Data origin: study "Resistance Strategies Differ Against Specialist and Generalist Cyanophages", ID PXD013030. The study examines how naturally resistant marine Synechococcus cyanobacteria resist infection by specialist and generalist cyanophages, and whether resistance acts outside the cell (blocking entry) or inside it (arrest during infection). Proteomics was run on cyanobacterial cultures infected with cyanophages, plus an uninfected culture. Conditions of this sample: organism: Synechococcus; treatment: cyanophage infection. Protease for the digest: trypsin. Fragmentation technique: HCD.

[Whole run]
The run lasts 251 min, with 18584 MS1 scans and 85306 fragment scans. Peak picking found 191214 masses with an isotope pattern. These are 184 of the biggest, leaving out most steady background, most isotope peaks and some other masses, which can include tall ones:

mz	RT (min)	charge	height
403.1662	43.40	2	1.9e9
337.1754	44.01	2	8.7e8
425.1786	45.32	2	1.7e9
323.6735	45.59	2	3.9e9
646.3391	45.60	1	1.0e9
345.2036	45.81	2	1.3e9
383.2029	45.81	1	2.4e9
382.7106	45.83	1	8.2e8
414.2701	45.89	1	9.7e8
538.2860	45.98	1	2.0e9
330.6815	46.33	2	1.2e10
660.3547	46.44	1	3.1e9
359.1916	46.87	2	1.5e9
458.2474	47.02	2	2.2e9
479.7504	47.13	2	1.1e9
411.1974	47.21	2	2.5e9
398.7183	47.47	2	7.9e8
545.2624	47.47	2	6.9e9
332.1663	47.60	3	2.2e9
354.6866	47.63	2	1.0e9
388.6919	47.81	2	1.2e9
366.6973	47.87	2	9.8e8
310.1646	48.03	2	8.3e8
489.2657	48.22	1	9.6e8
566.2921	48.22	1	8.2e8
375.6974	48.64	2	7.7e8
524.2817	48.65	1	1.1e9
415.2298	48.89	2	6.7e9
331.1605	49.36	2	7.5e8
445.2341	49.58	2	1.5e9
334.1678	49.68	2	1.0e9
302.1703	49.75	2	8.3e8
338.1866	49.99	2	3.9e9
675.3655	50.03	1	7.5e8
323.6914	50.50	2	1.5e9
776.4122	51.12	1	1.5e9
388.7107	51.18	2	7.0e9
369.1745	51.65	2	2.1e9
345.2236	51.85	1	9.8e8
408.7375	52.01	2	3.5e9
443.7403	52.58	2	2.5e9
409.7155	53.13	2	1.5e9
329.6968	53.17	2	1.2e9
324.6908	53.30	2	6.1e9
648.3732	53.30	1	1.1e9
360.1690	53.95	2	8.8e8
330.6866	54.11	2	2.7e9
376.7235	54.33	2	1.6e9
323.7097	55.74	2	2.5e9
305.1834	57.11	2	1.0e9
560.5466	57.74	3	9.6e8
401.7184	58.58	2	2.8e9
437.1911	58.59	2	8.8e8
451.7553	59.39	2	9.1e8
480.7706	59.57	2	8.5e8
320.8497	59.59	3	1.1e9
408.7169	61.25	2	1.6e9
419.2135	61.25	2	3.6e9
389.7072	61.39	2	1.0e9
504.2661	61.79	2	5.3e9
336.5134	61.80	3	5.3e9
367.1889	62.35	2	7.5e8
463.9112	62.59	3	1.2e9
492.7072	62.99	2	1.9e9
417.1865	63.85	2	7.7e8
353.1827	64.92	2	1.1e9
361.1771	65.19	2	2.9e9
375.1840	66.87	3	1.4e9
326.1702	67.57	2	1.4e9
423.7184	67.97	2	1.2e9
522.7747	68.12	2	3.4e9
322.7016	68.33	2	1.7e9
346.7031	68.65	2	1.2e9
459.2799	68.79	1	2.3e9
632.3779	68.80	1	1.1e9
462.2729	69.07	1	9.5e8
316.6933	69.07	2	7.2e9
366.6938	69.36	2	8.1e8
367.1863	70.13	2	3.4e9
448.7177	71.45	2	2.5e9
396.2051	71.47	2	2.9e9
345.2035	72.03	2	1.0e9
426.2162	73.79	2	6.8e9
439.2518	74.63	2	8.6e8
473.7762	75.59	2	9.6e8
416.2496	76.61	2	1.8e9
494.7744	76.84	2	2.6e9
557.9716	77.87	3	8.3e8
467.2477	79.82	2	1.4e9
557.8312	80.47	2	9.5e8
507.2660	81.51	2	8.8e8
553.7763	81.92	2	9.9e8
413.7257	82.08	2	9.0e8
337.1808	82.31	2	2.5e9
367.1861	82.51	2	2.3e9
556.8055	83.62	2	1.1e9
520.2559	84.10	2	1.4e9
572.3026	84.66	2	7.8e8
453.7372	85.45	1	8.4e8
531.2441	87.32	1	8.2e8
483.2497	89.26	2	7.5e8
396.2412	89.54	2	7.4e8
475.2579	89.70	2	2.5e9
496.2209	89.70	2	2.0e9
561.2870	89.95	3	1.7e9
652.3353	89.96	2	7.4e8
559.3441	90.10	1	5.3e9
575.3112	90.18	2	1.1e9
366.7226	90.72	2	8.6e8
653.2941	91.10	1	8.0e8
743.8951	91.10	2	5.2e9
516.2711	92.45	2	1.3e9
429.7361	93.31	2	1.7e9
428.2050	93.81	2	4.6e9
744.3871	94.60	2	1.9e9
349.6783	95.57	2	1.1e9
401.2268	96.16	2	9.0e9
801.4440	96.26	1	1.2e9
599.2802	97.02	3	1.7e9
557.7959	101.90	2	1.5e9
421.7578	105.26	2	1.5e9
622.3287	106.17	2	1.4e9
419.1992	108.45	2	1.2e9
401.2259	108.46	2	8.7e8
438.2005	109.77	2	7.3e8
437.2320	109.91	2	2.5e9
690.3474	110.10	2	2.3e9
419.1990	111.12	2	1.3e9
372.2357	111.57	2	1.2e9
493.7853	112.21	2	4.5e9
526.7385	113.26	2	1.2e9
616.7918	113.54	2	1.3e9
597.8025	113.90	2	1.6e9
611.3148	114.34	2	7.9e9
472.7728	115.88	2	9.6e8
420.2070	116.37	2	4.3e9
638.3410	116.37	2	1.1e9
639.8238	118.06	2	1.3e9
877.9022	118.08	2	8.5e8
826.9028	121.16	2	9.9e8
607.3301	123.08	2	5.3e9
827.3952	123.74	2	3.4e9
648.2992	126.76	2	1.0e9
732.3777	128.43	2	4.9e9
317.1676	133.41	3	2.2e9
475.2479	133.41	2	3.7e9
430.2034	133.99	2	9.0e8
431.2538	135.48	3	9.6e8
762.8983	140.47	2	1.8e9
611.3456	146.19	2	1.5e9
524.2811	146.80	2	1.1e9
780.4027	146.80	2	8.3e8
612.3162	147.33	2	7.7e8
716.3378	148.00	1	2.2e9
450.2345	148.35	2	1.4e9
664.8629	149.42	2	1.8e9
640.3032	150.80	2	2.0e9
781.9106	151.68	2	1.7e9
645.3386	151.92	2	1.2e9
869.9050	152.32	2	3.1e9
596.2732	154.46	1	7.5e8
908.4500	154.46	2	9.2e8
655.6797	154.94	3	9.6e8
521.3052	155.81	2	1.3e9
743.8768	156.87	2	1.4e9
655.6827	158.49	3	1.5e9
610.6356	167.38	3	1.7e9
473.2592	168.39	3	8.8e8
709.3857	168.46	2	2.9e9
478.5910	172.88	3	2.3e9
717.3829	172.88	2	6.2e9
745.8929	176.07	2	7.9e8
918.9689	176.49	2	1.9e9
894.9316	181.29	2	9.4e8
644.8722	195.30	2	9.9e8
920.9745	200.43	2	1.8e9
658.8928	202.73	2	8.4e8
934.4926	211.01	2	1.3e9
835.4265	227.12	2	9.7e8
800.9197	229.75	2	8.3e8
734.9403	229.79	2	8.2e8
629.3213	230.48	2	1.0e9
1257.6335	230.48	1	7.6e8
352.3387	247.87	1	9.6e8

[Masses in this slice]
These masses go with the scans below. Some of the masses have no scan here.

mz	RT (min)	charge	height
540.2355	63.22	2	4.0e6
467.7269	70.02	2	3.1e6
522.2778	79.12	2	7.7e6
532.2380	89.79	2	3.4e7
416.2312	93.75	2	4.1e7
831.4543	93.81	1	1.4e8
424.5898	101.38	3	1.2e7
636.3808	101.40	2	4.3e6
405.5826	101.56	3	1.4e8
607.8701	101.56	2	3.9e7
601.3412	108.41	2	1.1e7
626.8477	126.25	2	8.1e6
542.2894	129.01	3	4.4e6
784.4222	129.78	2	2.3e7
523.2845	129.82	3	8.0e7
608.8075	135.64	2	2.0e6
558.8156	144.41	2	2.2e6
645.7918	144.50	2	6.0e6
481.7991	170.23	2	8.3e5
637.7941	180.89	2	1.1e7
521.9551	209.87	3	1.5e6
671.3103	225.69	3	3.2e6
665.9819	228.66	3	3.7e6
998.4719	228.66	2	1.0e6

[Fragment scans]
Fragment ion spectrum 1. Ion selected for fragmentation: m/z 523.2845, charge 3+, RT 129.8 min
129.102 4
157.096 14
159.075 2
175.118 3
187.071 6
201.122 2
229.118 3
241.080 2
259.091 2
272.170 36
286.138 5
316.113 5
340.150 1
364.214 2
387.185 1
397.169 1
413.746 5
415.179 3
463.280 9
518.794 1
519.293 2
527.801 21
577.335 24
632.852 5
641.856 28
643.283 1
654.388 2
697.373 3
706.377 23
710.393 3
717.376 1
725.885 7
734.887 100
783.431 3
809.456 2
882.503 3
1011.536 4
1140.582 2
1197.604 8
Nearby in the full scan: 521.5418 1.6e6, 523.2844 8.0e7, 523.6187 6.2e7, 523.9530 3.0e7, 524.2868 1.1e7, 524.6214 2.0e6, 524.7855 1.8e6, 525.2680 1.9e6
Putative IDs:
- VGEEVEVVGIREPR (99%)
Peaks accounted for:
- 129.10: a2
- 157.10: b2
- 159.08: internal GE-CO
- 175.12: y1
- 187.07: internal GE
- 201.12: internal EV-CO
- 229.12: internal EV
- 241.08: internal EE-H2O
- 259.09: internal EE
- 272.17: y2
- 286.14: b3
- 316.11: internal GEE
- 364.21: y6++
- 387.19: a4
- 397.17: b4-H2O
- 413.75: y7++
- 415.18: b4
- 463.28: y8++
- 518.79: y9-H2O++
- 519.29: y9-NH3++
- 527.80: y9++
- 577.34: y10++
- 632.85: y11-H2O++
- 641.86: y11++
- 706.38: y12++
- 710.39: y6-NH3
- 725.89: y13-H2O++
- 734.89: y13++
- 809.46: y7-NH3
- 1011.54: b10

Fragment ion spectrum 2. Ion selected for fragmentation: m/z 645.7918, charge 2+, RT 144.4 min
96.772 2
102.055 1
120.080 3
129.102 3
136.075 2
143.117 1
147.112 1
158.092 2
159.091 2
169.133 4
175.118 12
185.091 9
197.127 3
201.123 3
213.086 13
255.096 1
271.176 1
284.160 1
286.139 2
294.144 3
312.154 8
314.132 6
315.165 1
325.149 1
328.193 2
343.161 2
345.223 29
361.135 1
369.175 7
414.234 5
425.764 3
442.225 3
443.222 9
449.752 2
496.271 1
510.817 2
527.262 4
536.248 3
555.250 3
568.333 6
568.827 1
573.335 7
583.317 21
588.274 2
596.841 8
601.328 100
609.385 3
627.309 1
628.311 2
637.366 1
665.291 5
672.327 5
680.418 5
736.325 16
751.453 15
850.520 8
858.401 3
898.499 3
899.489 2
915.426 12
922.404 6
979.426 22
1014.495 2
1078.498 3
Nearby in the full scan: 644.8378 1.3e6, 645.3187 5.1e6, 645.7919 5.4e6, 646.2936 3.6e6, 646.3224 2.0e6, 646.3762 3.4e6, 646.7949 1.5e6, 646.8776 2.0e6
Putative IDs:
- DPVGWAEVM[Oxidation]DR (99%)
Peaks accounted for:
- 102.06: E immonium
- 158.09: y1-NH3
- 159.09: W immonium
- 175.12: y1
- 185.09: a2
- 213.09: b2
- 284.16: a3
- 294.14: b3-H2O
- 312.15: b3
- 369.18: b4
- 527.26: a5
- 536.25: y4
- 555.25: b5
- 588.27: y10++
- 665.29: y5
- 672.33: y6-CH4SO
- 736.33: y6
- 858.40: y7-CH4SO
- 915.43: y8-CH4SO
- 922.40: y7
- 979.43: y8
- 1014.50: y9-CH4SO
- 1078.50: y9

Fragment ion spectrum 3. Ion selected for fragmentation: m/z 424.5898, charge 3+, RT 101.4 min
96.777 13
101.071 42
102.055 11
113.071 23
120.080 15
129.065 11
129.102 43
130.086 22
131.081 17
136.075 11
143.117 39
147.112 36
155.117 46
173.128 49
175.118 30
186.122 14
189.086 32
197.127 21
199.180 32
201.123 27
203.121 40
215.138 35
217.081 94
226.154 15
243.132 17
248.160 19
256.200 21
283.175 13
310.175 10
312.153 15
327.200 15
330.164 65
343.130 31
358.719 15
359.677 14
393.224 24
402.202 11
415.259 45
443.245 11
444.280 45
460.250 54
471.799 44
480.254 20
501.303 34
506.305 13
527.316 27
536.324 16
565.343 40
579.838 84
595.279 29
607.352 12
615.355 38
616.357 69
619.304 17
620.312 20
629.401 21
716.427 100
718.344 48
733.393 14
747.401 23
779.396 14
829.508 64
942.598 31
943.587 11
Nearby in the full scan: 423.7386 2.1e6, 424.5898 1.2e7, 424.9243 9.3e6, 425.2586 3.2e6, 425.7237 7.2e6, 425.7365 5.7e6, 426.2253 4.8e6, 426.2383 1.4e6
Putative IDs:
- LSELLSK[Carbamidomethyl]PVTK (75%)
Peaks accounted for:
- 102.06: E immonium
- 129.10: y1-H2O
- 130.09: y1-NH3
- 147.11: y1
- 173.13: a2
- 201.12: b2
- 248.16: y2
- 312.15: b3-H2O
- 330.16: b3
- 358.72: y6++
- 415.26: y7++
- 443.25: b4
- 444.28: y4
- 471.80: y8++
- 527.32: y9-H2O++
- 536.32: y9++
- 579.84: y10++
- 629.40: y5
- 716.43: y6
- 829.51: y7
- 942.60: y8

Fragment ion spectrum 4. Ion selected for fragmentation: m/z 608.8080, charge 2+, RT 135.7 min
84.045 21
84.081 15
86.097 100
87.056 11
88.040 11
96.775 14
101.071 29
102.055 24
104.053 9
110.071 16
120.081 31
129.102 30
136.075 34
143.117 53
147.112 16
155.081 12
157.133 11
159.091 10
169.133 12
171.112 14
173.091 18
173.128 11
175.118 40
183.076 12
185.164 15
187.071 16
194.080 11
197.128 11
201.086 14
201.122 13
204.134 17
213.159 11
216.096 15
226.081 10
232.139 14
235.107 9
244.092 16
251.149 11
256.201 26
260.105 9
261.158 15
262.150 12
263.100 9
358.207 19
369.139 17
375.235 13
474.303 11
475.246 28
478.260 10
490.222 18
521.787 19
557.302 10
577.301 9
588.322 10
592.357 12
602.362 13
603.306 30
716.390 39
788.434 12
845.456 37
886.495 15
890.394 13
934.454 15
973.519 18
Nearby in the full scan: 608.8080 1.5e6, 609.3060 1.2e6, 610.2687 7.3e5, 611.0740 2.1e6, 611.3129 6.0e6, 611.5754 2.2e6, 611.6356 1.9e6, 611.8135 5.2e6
Putative IDs:
- EAEGLLLEEGR as its M+1 isotope (90%)
Peaks accounted for:
- 84.05: E-H2O immonium
- 86.10: L/I immonium
- 102.06: a1
- 173.09: a2
- 175.12: y1
- 183.08: b2-H2O
- 201.09: b2
- 232.14: y2
- 369.14: b4-H2O
- 490.22: y4
- 603.31: y5
- 716.39: y6
- 886.50: y8

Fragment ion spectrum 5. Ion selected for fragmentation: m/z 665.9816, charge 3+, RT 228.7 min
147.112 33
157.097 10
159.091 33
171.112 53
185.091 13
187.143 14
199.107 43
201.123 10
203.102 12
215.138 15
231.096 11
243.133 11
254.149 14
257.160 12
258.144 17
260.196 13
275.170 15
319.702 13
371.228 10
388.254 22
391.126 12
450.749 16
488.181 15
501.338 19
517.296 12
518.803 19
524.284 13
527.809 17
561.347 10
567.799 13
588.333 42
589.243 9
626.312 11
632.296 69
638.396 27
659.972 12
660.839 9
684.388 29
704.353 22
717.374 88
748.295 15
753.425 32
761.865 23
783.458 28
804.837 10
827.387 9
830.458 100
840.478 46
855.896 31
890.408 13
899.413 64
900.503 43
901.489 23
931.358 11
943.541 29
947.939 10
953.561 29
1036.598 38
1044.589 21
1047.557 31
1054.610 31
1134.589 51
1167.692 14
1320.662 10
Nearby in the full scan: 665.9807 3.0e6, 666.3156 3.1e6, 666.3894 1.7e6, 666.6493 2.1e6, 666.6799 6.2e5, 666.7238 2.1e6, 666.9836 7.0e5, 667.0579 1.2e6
Putative IDs:
- TPSGMDSWSFFDHLLQK (99%)
Peaks accounted for:
- 147.11: y1
- 157.10: internal PS-CO
- 159.09: W immonium
- 171.11: a2
- 185.09: internal PS
- 199.11: b2
- 257.16: y2-H2O
- 258.14: a3
- 275.17: y2
- 319.70: y5++
- 371.23: y3-NH3
- 388.25: y3
- 391.13: internal SGMD
- 450.75: y7++
- 488.18: internal PSGMD
- 501.34: y4
- 524.28: y8++
- 567.80: y9++
- 632.30: y16+++
- 638.40: y5
- 659.97: parent-H2O+++
- 660.84: y10++
- 704.35: y11++
- 748.30: b13++
- 753.43: y6
- 761.87: y12++
- 804.84: b14++
- 827.39: y13++
- 855.90: y14++
- 890.41: y15-H2O++
- 899.41: y15++
- 931.36: b9-H2O
- 947.94: y16++
- 1047.56: y8
- 1134.59: y9
- 1320.66: y10

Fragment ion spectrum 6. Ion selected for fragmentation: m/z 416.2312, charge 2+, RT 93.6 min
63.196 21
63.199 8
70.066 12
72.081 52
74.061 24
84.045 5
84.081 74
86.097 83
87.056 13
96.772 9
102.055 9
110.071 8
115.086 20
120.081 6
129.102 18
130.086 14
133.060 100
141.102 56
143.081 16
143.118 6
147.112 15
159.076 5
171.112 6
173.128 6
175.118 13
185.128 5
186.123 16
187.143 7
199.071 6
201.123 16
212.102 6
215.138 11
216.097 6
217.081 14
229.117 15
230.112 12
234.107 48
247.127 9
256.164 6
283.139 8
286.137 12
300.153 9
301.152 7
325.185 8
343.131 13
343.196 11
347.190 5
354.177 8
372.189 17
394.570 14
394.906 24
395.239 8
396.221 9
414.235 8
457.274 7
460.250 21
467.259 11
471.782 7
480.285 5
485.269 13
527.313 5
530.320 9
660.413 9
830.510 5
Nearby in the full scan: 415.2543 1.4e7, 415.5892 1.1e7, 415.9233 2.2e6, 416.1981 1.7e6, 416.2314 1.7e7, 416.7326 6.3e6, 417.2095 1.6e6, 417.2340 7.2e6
Putative IDs:
- AASAALITN (99%)
Peaks accounted for:
- 74.06: T immonium
- 86.10: L/I immonium
- 87.06: N immonium
- 115.09: a2
- 133.06: y1
- 143.08: b2
- 212.10: b3-H2O
- 216.10: y2-H2O
- 217.08: y2-NH3
- 230.11: b3
- 234.11: y2
- 256.16: internal AAL
- 283.14: b4-H2O
- 301.15: b4
- 343.20: internal SAAL
- 347.19: y3
- 354.18: b5-H2O
- 372.19: b5
- 457.27: a6
- 467.26: b6-H2O
- 485.27: b6

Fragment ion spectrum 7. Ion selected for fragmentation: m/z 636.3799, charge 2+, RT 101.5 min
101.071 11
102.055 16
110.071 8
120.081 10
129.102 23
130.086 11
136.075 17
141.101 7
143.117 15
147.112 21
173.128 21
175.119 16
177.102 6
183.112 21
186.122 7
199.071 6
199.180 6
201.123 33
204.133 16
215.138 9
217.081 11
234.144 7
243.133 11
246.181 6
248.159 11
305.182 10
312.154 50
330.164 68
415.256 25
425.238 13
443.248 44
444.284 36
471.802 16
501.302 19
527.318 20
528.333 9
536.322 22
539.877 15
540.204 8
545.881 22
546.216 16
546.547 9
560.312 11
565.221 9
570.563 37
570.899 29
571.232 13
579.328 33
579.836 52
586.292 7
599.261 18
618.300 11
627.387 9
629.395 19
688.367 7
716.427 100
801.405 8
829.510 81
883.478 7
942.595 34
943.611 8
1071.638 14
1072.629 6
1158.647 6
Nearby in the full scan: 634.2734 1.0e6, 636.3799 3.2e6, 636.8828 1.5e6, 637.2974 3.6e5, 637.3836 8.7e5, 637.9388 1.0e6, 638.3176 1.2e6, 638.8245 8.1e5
Putative IDs:
- LSELLSK[Carbamidomethyl]PVTK (70%)
Peaks accounted for:
- 102.06: E immonium
- 129.10: y1-H2O
- 130.09: y1-NH3
- 147.11: y1
- 173.13: a2
- 183.11: b2-H2O
- 199.07: internal SE-H2O
- 201.12: b2
- 215.14: internal EL-CO
- 217.08: internal SE
- 243.13: internal EL
- 248.16: y2
- 312.15: b3-H2O
- 330.16: b3
- 415.26: y7++
- 425.24: b4-H2O
- 443.25: b4
- 444.28: y4
- 471.80: y8++
- 527.32: y9-H2O++
- 536.32: y9++
- 579.84: y10++
- 629.40: y5
- 716.43: y6
- 829.51: y7
- 942.60: y8
- 1071.64: y9

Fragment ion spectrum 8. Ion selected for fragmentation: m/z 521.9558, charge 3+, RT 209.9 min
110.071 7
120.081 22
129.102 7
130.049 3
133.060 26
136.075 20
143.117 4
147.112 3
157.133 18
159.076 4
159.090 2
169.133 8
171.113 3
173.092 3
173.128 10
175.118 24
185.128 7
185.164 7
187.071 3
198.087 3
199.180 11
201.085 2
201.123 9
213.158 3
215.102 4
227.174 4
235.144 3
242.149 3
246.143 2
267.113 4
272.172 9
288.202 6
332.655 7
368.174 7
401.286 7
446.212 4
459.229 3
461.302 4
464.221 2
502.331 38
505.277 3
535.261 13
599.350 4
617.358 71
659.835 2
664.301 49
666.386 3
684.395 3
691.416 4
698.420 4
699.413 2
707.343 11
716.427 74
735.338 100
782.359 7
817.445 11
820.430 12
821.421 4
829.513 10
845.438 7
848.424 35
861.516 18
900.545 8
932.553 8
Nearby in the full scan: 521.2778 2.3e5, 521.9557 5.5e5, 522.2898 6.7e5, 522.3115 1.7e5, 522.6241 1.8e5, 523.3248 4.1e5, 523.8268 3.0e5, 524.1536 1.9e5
Putative IDs:
- RGYSAEAIVDTILR (99%)
Peaks accounted for:
- 136.08: Y immonium
- 157.13: internal AI-CO
- 159.08: internal SA
- 173.09: internal AE-CO
- 175.12: y1
- 185.13: internal AI
- 185.16: internal IV-CO
- 199.18: internal IL-CO
- 201.09: internal AE
- 213.16: internal IV
- 215.10: internal VD
- 227.17: internal IL
- 288.20: y2
- 332.66: b6++
- 368.17: b7++
- 401.29: y3
- 446.21: b4-H2O
- 464.22: b4
- 502.33: y4
- 535.26: b5
- 599.35: y5-H2O
- 617.36: y5
- 664.30: b6
- 698.42: y6-H2O
- 707.34: a7
- 716.43: y6
- 735.34: b7
- 820.43: a8
- 829.51: y7
- 848.42: b8
- 900.55: y8

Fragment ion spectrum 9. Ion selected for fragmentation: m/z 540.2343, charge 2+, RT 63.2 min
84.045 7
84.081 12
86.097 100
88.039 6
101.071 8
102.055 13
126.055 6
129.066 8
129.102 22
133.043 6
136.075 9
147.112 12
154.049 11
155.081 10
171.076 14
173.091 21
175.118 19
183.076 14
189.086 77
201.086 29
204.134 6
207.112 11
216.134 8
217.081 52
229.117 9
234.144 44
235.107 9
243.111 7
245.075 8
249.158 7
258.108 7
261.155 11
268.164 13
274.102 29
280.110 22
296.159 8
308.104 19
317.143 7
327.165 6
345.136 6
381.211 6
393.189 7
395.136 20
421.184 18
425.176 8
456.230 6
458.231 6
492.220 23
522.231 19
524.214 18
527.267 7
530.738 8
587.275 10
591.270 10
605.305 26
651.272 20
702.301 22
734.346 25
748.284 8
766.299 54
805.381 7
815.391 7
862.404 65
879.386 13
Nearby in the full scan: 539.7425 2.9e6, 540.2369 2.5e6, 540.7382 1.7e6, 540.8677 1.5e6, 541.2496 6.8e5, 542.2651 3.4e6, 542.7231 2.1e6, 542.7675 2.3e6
Putative IDs:
- EAIDEEM[Oxidation]AR (99%)
Peaks accounted for:
- 84.05: E-H2O immonium
- 86.10: L/I immonium
- 88.04: D immonium
- 102.06: a1
- 173.09: a2
- 175.12: y1
- 183.08: b2-H2O
- 201.09: b2
- 296.16: b3-H2O
- 393.19: y3
- 458.23: y4-CH4SO
- 522.23: y4
- 587.28: y5-CH4SO
- 651.27: y5
- 702.30: y6-CH4SO
- 748.28: y6-H2O
- 766.30: y6
- 879.39: y7

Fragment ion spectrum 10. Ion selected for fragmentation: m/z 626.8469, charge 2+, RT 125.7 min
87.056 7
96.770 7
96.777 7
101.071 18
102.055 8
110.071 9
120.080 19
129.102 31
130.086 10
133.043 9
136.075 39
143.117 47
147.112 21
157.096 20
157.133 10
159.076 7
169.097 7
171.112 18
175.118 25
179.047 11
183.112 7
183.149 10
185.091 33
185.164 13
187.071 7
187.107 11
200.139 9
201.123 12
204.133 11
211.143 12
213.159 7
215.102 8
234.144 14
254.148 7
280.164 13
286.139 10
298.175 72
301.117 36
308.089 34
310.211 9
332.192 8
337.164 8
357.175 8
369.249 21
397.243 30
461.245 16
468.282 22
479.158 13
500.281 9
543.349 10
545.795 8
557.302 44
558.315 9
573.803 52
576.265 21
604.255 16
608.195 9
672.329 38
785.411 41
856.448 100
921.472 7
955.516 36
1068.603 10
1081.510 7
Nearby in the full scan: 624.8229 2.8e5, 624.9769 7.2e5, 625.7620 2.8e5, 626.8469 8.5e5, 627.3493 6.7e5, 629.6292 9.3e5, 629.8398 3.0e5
Putative IDs:
- SPLVAIDGPAGAGK (99%)
Peaks accounted for:
- 129.10: y1-H2O
- 130.09: y1-NH3
- 143.12: internal VA-CO
- 147.11: y1
- 157.10: a2
- 169.10: internal PA
- 171.11: internal VA
- 183.15: internal PL-CO
- 185.09: b2
- 185.16: internal LV-CO
- 187.11: y2-NH3
- 204.13: y2
- 211.14: internal PL
- 213.16: internal LV
- 280.16: b3-H2O
- 286.14: internal IDG
- 298.18: b3
- 310.21: internal PLV
- 332.19: y4
- 357.18: internal AIDG
- 369.25: a4
- 397.24: b4
- 468.28: b5
- 500.28: y6
- 557.30: y7
- 672.33: y8
- 785.41: y9
- 856.45: y10
- 955.52: y11
- 1068.60: y12

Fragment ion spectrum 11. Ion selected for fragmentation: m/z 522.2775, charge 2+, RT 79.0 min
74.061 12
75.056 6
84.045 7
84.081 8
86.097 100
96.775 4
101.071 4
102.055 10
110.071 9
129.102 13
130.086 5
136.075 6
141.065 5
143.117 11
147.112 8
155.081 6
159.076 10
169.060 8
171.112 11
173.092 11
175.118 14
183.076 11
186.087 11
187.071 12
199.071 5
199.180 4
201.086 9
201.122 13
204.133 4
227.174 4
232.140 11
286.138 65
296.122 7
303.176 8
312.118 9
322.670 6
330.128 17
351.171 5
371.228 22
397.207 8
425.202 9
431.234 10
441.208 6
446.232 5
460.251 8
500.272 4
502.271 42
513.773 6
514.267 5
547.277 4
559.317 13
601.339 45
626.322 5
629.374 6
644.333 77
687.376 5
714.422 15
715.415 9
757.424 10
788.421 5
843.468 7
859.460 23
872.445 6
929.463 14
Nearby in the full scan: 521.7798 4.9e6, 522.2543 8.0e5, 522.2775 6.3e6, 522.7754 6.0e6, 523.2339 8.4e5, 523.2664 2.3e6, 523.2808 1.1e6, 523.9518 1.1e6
Putative IDs:
- EAEIVAQAGR (99%)
Peaks accounted for:
- 84.05: E-H2O immonium
- 86.10: L/I immonium
- 101.07: Q immonium
- 102.06: a1
- 173.09: a2
- 175.12: y1
- 183.08: b2-H2O
- 201.09: b2
- 232.14: y2
- 303.18: y3
- 312.12: b3-H2O
- 330.13: b3
- 425.20: b4-H2O
- 431.23: y4
- 502.27: y5
- 601.34: y6
- 714.42: y7
- 843.47: y8

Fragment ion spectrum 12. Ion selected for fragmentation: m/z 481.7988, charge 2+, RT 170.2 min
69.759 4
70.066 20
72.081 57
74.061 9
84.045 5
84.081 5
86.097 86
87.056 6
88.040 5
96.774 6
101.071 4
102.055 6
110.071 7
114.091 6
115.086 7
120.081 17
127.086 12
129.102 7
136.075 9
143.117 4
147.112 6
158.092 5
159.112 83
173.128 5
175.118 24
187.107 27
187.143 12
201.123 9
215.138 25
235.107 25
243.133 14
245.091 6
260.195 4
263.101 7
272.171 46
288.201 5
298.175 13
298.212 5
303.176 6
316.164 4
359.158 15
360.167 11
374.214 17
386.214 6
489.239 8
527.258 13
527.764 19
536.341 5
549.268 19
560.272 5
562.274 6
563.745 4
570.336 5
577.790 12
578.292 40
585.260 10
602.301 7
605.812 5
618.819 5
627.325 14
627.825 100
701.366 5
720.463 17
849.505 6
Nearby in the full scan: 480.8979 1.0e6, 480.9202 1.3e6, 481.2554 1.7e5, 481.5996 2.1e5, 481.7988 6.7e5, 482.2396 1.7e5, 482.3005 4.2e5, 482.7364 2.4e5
Putative IDs:
- LEAILYLK (98%)
Peaks accounted for:
- 84.05: E-H2O immonium
- 84.08: K-NH3 immonium
- 86.10: L/I immonium
- 102.06: E immonium
- 129.10: y1-H2O
- 136.08: Y immonium
- 147.11: y1
- 215.14: a2
- 243.13: b2
- 260.20: y2
- 536.34: y4
- 720.46: y6
- 849.51: y7

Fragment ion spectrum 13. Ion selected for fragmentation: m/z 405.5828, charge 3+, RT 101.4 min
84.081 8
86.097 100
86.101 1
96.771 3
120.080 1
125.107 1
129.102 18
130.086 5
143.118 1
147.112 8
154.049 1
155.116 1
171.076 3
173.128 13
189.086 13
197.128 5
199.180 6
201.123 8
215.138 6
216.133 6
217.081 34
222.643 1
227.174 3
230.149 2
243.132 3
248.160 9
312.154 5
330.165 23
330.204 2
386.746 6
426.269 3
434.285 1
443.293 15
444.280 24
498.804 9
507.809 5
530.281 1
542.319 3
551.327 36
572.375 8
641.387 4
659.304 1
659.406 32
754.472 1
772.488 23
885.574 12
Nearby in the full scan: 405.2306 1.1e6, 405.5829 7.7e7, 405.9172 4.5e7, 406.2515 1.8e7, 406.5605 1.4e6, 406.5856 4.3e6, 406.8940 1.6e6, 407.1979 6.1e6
Putative IDs:
- LSELLSKPVTK (99%)
Peaks accounted for:
- 84.08: K-NH3 immonium
- 86.10: L/I immonium
- 129.10: y1-H2O
- 130.09: y1-NH3
- 147.11: y1
- 173.13: a2
- 189.09: internal SE-CO
- 197.13: internal PV
- 199.18: internal LL-CO
- 201.12: b2
- 215.14: internal EL-CO
- 216.13: internal SK
- 217.08: internal SE
- 222.64: y4++
- 227.17: internal LL
- 230.15: y2-H2O
- 243.13: internal EL
- 248.16: y2
- 312.15: b3-H2O
- 330.17: b3
- 330.20: y6++
- 386.75: y7++
- 426.27: y4-H2O
- 434.29: y8-H2O++
- 443.29: y8++
- 444.28: y4
- 498.80: y9-H2O++
- 507.81: y9++
- 542.32: y10-H2O++
- 551.33: y10++
- 572.38: y5
- 659.41: y6
- 754.47: y7-H2O
- 772.49: y7
- 885.57: y8

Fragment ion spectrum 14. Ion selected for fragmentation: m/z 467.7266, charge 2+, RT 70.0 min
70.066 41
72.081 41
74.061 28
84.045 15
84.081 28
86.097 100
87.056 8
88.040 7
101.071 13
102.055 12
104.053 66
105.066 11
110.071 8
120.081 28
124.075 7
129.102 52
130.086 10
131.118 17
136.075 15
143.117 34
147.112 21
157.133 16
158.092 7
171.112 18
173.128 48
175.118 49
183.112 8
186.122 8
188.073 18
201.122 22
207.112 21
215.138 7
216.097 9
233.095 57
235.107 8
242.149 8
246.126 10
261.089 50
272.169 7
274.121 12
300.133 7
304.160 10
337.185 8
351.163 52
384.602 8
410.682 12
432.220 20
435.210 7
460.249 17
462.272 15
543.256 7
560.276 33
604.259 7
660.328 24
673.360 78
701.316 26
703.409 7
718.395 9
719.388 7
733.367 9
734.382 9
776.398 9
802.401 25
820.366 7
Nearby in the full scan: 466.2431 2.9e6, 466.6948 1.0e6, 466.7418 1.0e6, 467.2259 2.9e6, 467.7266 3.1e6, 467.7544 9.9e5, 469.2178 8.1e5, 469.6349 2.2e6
Putative IDs:
- MELQQER as its M+1 isotope (99%)
Peaks accounted for:
- 84.05: E-H2O immonium
- 86.10: L/I immonium
- 101.07: Q immonium
- 102.06: E immonium
- 104.05: M immonium
- 158.09: y1-NH3
- 175.12: y1
- 233.10: a2
- 261.09: b2
- 304.16: y2
- 337.19: y5++
- 432.22: y3
- 560.28: y4
- 673.36: y5
- 802.40: y6

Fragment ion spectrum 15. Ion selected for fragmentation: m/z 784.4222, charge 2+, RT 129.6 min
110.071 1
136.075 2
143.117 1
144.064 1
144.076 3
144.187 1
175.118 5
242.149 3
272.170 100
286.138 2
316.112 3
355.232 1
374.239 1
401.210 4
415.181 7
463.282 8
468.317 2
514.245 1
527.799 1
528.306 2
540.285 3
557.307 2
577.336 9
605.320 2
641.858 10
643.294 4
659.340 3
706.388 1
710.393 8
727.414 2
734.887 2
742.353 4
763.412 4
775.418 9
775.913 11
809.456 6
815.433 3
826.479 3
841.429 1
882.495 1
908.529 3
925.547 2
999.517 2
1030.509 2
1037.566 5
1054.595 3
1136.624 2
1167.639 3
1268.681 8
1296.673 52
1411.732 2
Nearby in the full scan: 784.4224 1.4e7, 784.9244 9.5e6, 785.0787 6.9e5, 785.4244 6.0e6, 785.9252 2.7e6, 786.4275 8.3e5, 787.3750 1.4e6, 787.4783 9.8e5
Same neutral mass as scan 1, in a different charge state and at about the same time. Recurring here: scan 1's y1, y2, y8++, y9++, y10++, y11++, y12++ and y13++.
Putative IDs:
- VGEEVEVVGIREPR (99%)
Peaks accounted for:
- 175.12: y1
- 272.17: y2
- 286.14: b3
- 316.11: internal GEE
- 401.21: y3
- 415.18: b4
- 463.28: y8++
- 514.25: b5
- 527.80: y9++
- 540.29: y4-NH3
- 557.31: y4
- 577.34: y10++
- 641.86: y11++
- 643.29: b6
- 706.39: y12++
- 710.39: y6-NH3
- 727.41: y6
- 734.89: y13++
- 742.35: b7
- 775.42: parent-H2O++
- 775.91: parent-NH3++
- 809.46: y7-NH3
- 826.48: y7
- 841.43: b8
- 908.53: y8-NH3
- 925.55: y8
- 1037.57: y9-NH3
- 1054.60: y9
- 1136.62: y10-NH3
- 1167.64: b11
- 1268.68: a12
- 1296.67: b12
- 1411.73: y12

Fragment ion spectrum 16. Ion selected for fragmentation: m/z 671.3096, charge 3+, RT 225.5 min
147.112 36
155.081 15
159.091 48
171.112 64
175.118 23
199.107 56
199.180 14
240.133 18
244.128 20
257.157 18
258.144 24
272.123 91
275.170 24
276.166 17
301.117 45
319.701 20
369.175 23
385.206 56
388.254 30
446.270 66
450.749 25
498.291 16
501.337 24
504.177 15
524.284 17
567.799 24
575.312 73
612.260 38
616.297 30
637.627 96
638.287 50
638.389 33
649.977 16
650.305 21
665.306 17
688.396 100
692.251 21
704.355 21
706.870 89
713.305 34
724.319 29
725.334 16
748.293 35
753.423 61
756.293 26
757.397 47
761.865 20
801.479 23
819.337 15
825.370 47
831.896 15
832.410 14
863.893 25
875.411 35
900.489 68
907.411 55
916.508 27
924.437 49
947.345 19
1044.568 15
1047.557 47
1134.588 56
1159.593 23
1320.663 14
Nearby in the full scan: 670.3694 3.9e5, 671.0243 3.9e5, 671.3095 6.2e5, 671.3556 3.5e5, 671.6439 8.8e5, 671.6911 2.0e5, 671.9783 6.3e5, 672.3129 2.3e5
Against scan 5, this peptide measures about 15.98 Da heavier. Shared peaks include that scan's y7++, y8, y8++, y9, y9++, y10, y11++ and y12++. Shifted by that mass, divided by the ion's charge: scan 5's b13++ to 756.29, y14++ to 863.89, y15++ to 907.41, y16+++ to 637.63.
Putative IDs:
- TPSGM[Oxidation]DSWSFFDHLLQK (99%)
Peaks accounted for:
- 147.11: y1
- 159.09: W immonium
- 171.11: a2
- 199.11: b2
- 258.14: a3
- 275.17: y2
- 319.70: y5++
- 388.25: y3
- 450.75: y7++
- 501.34: y4
- 504.18: internal PSGM[Oxidation]D
- 524.28: y8++
- 567.80: y9++
- 637.63: y16+++
- 638.39: y5
- 649.98: parent-CH4SO+++
- 665.31: parent-H2O+++
- 692.25: b7
- 704.36: y11++
- 753.42: y6
- 756.29: b13++
- 761.87: y12++
- 831.90: y14-CH4SO++
- 863.89: y14++
- 875.41: y15-CH4SO++
- 900.49: y7
- 907.41: y15++
- 947.35: b9-H2O
- 1047.56: y8
- 1134.59: y9
- 1320.66: y10

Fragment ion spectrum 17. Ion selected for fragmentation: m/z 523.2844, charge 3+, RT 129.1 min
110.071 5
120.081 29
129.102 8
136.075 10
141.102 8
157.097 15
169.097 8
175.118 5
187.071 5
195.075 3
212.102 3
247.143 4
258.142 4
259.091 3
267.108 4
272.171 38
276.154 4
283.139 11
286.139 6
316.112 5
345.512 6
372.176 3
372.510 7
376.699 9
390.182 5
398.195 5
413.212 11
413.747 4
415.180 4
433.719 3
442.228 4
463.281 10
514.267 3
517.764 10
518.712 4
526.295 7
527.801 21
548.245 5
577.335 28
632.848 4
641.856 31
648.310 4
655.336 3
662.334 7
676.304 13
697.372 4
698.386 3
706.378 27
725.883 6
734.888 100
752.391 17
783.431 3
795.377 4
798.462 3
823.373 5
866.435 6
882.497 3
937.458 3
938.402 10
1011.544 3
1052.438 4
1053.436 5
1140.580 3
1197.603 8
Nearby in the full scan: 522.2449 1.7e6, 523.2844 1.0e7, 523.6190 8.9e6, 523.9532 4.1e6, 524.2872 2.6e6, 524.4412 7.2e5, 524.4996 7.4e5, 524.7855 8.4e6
The same precursor as scan 1. Recurring here: scan 1's y2, y7++, y8++, y9++, y10++, y11++, y12++ and y13++.
Putative IDs:
- VGEEVEVVGIREPR (99%)
Peaks accounted for:
- 129.10: a2
- 157.10: b2
- 175.12: y1
- 187.07: internal GE
- 258.14: a3
- 259.09: internal EE
- 272.17: y2
- 286.14: b3
- 316.11: internal GEE
- 413.75: y7++
- 415.18: b4
- 463.28: y8++
- 527.80: y9++
- 577.34: y10++
- 632.85: y11-H2O++
- 641.86: y11++
- 697.37: b13++
- 706.38: y12++
- 725.88: y13-H2O++
- 734.89: y13++

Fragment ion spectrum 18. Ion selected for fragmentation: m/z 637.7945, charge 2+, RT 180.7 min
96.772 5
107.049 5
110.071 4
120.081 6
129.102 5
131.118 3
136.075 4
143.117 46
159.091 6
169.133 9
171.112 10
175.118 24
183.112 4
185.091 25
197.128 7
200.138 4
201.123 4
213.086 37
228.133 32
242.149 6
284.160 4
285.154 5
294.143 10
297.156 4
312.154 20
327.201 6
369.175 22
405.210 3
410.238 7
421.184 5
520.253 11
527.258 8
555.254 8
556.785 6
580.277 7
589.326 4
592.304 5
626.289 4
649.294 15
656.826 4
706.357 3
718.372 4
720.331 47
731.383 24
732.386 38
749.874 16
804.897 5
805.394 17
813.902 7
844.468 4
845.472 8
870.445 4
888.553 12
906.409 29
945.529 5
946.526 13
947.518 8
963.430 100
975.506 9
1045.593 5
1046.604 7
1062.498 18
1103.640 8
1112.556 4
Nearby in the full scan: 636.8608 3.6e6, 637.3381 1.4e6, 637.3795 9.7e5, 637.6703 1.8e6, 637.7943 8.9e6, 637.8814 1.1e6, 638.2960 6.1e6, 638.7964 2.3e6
Relative to scan 2, this peptide measures about 15.99 Da lighter. Recurring here: scan 2's b2, b3, b4, b5 and y1. Moved by the same mass: scan 2's y4 to 520.25, y5 to 649.29, y6 to 720.33, y7 to 906.41, y8 to 963.43.
Putative IDs:
- DPVGWAEVMDR (99%)
Peaks accounted for:
- 159.09: W immonium
- 169.13: internal PV-CO
- 175.12: y1
- 185.09: a2
- 197.13: internal PV
- 213.09: b2
- 284.16: a3
- 294.14: b3-H2O
- 312.15: b3
- 369.18: b4
- 421.18: y3
- 520.25: y4
- 527.26: a5
- 555.25: b5
- 580.28: y10++
- 626.29: b6
- 649.29: y5
- 720.33: y6
- 906.41: y7
- 963.43: y8
- 1062.50: y9
Likely interfering peptide: GLLQSVEAHGSIEAITER/3 at m/z 637.34, with b2 171.11, y3 405.21, y5 589.33, y6 718.37, y9 975.51

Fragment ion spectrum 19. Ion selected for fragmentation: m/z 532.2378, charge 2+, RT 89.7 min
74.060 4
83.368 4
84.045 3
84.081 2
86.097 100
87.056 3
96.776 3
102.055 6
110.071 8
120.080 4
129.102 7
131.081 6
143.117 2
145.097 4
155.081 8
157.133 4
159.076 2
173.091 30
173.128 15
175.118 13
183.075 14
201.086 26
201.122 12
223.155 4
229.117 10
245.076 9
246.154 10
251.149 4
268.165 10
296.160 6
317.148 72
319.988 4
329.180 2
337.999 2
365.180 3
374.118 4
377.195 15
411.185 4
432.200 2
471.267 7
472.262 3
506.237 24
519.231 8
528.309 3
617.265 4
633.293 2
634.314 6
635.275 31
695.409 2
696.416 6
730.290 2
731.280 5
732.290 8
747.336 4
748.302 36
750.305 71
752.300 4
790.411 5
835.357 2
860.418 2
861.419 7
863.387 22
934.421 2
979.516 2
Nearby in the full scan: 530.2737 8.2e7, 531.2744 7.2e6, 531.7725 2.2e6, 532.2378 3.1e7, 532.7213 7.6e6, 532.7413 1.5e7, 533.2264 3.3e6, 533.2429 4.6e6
Compared with scan 9, this peptide measures about 15.99 Da lighter. The peaks in common include that scan's b2 and y1. Shifted by that mass: that scan's y3 to 377.20, y4 to 506.24, y5 to 635.28, y6 to 750.31, y7 to 863.39.
Putative IDs:
- EAIDEEMAR (99%)
Peaks accounted for:
- 84.05: E-H2O immonium
- 86.10: L/I immonium
- 102.06: a1
- 173.09: a2
- 175.12: y1
- 183.08: b2-H2O
- 201.09: b2
- 201.12: internal ID-CO
- 229.12: internal ID
- 245.08: internal DE
- 246.15: y2
- 296.16: b3-H2O
- 374.12: internal DEE
- 377.20: y3
- 411.19: b4-H2O
- 432.20: y7++
- 506.24: y4
- 617.27: y5-H2O
- 635.28: y5
- 732.29: y6-H2O
- 750.31: y6
- 863.39: y7
- 934.42: y8

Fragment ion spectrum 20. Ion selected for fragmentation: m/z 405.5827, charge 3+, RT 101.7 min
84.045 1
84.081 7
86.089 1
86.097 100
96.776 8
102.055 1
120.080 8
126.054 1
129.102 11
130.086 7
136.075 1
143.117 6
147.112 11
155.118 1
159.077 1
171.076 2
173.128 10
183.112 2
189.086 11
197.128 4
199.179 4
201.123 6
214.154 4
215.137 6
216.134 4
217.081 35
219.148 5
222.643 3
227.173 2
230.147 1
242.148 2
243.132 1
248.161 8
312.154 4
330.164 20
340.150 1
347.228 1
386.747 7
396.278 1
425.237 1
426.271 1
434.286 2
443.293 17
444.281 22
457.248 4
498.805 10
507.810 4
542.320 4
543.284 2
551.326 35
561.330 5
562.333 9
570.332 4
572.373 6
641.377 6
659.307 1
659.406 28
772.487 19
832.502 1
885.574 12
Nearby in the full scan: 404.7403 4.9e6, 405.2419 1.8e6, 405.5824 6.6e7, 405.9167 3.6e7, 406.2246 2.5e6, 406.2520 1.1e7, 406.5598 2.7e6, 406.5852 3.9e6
Same precursor as scan 13 and at about the same time. Recurring here: scan 13's y5, y6, y7, y7++, y8, y8++, y9++ and y10++.
Putative IDs:
- LSELLSKPVTK (99%)
Peaks accounted for:
- 84.05: E-H2O immonium
- 84.08: K-NH3 immonium
- 86.10: L/I immonium
- 102.06: E immonium
- 129.10: y1-H2O
- 130.09: y1-NH3
- 147.11: y1
- 173.13: a2
- 183.11: b2-H2O
- 189.09: internal SE-CO
- 197.13: internal PV
- 199.18: internal LL-CO
- 201.12: b2
- 215.14: internal EL-CO
- 216.13: internal SK
- 217.08: internal SE
- 222.64: y4++
- 227.17: internal LL
- 230.15: y2-H2O
- 243.13: internal EL
- 248.16: y2
- 312.15: b3-H2O
- 330.16: b3
- 347.23: y3
- 386.75: y7++
- 425.24: b4-H2O
- 426.27: y4-H2O
- 434.29: y8-H2O++
- 443.29: y8++
- 444.28: y4
- 498.81: y9-H2O++
- 507.81: y9++
- 542.32: y10-H2O++
- 551.33: y10++
- 572.37: y5
- 659.41: y6
- 772.49: y7
- 885.57: y8

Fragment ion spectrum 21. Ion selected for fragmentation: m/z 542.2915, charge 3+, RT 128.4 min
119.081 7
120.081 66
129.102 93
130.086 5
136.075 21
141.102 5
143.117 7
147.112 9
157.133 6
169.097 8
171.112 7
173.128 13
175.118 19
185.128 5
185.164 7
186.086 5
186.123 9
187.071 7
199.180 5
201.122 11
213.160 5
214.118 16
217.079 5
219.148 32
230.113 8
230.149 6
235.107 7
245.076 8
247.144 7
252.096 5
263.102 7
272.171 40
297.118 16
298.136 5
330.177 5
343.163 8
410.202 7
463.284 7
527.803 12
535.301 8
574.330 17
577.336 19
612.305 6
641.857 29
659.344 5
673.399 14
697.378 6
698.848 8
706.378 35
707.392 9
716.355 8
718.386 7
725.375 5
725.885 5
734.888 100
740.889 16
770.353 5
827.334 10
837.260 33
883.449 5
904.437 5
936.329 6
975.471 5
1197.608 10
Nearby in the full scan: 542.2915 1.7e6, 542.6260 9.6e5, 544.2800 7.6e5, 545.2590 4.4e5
Against scan 1, this peptide measures about 57.02 Da heavier. Recurring here: scan 1's y1, y2, y8++, y9++, y10++, y11++, y12++ and y13++. Moved by the same mass: scan 1's b2 to 214.12, b3 to 343.16.
Putative IDs:
- [Carbamidomethyl]-VGEEVEVVGIREPR (85%)
Peaks accounted for:
- 129.10: a1
- 143.12: internal GI-CO
- 171.11: internal GI
- 175.12: y1
- 186.12: a2
- 187.07: internal GE
- 214.12: b2
- 272.17: y2
- 343.16: b3
- 463.28: y8++
- 527.80: y9++
- 577.34: y10++
- 641.86: y11++
- 697.38: y12-H2O++
- 706.38: y12++
- 725.89: b13++
- 734.89: y13++

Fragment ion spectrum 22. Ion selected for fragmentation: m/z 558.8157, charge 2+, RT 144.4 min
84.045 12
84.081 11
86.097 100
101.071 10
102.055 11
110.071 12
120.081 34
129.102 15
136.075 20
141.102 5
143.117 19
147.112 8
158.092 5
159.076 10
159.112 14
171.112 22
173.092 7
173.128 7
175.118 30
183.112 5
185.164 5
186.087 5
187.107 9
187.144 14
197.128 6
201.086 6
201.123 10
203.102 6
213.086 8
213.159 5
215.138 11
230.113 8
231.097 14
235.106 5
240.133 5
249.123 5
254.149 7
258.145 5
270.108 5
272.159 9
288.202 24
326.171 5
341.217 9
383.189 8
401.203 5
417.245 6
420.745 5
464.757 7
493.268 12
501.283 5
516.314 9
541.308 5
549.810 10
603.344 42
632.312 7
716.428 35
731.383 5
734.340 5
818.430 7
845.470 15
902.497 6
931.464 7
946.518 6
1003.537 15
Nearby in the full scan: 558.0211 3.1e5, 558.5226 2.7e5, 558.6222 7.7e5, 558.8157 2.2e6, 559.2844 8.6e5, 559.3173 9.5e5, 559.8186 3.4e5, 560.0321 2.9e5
Putative IDs:
- LGTELSVEIR (99%)
Peaks accounted for:
- 84.05: E-H2O immonium
- 86.10: L/I immonium
- 102.06: E immonium
- 143.12: a2
- 158.09: y1-NH3
- 159.08: internal GT
- 159.11: internal SV-CO
- 171.11: b2
- 173.13: internal LS-CO
- 175.12: y1
- 183.11: internal LS-H2O
- 187.11: internal SV
- 201.12: internal LS
- 203.10: internal TE-CO
- 213.09: internal TE-H2O
- 231.10: internal TE
- 254.15: b3-H2O
- 272.16: b3
- 288.20: y2
- 383.19: b4-H2O
- 401.20: b4
- 417.25: y3
- 464.76: y8-H2O++
- 493.27: y9-H2O++
- 516.31: y4
- 549.81: parent-H2O++
- 603.34: y5
- 716.43: y6
- 845.47: y7
- 946.52: y8
- 1003.54: y9

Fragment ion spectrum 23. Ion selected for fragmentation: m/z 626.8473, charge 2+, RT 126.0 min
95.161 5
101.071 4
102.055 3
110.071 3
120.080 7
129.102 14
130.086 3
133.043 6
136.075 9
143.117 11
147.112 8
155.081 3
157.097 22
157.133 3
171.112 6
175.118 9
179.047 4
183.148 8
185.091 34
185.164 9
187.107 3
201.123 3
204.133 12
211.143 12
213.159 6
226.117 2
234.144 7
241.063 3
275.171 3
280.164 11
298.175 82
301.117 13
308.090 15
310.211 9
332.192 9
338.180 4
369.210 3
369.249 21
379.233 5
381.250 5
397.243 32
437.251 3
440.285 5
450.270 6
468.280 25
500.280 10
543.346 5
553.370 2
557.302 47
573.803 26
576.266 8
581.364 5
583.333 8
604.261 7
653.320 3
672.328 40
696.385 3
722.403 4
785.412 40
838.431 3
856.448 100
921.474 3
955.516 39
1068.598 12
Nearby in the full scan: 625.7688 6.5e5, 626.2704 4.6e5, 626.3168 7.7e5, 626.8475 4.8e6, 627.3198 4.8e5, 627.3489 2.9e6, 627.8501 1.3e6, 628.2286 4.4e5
Same precursor as scan 10 and at about the same time. Recurring here: that scan's y4, y6, y7, y8, y9, y10, y11 and y12.
Putative IDs:
- SPLVAIDGPAGAGK (99%)
Peaks accounted for:
- 129.10: y1-H2O
- 130.09: y1-NH3
- 143.12: internal VA-CO
- 147.11: y1
- 155.08: internal GP
- 157.10: a2
- 171.11: internal VA
- 183.15: internal PL-CO
- 185.09: b2
- 185.16: internal LV-CO
- 187.11: y2-NH3
- 204.13: y2
- 211.14: internal PL
- 213.16: internal LV
- 226.12: internal GPA
- 275.17: y3
- 280.16: b3-H2O
- 298.18: b3
- 310.21: internal PLV
- 332.19: y4
- 369.25: a4
- 379.23: b4-H2O
- 381.25: internal PLVA
- 397.24: b4
- 440.29: a5
- 450.27: b5-H2O
- 468.28: b5
- 500.28: y6
- 553.37: a6
- 557.30: y7
- 581.36: b6
- 583.33: y13++
- 672.33: y8
- 696.39: b7
- 785.41: y9
- 838.43: y10-H2O
- 856.45: y10
- 955.52: y11
- 1068.60: y12

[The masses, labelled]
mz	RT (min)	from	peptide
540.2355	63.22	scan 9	EAIDEEM[Oxidation]AR
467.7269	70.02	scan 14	MELQQER as its M+1 isotope
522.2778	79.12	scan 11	EAEIVAQAGR
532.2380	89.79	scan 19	EAIDEEMAR
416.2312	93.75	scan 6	AASAALITN
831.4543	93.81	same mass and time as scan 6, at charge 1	AASAALITN
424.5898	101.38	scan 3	LSELLSK[Carbamidomethyl]PVTK (uncertain)
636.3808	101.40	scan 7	LSELLSK[Carbamidomethyl]PVTK (uncertain)
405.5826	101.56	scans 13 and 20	LSELLSKPVTK
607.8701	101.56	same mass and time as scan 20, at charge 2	LSELLSKPVTK
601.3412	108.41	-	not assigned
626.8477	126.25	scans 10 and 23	SPLVAIDGPAGAGK
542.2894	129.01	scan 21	[Carbamidomethyl]-VGEEVEVVGIREPR
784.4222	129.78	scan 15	VGEEVEVVGIREPR
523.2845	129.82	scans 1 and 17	VGEEVEVVGIREPR
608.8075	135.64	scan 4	EAEGLLLEEGR as its M+1 isotope
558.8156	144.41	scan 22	LGTELSVEIR
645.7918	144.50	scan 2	DPVGWAEVM[Oxidation]DR
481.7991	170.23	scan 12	LEAILYLK
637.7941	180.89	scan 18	DPVGWAEVMDR
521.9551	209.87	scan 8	RGYSAEAIVDTILR
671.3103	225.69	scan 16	TPSGM[Oxidation]DSWSFFDHLLQK
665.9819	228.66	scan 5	TPSGMDSWSFFDHLLQK
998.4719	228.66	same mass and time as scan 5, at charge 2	TPSGMDSWSFFDHLLQK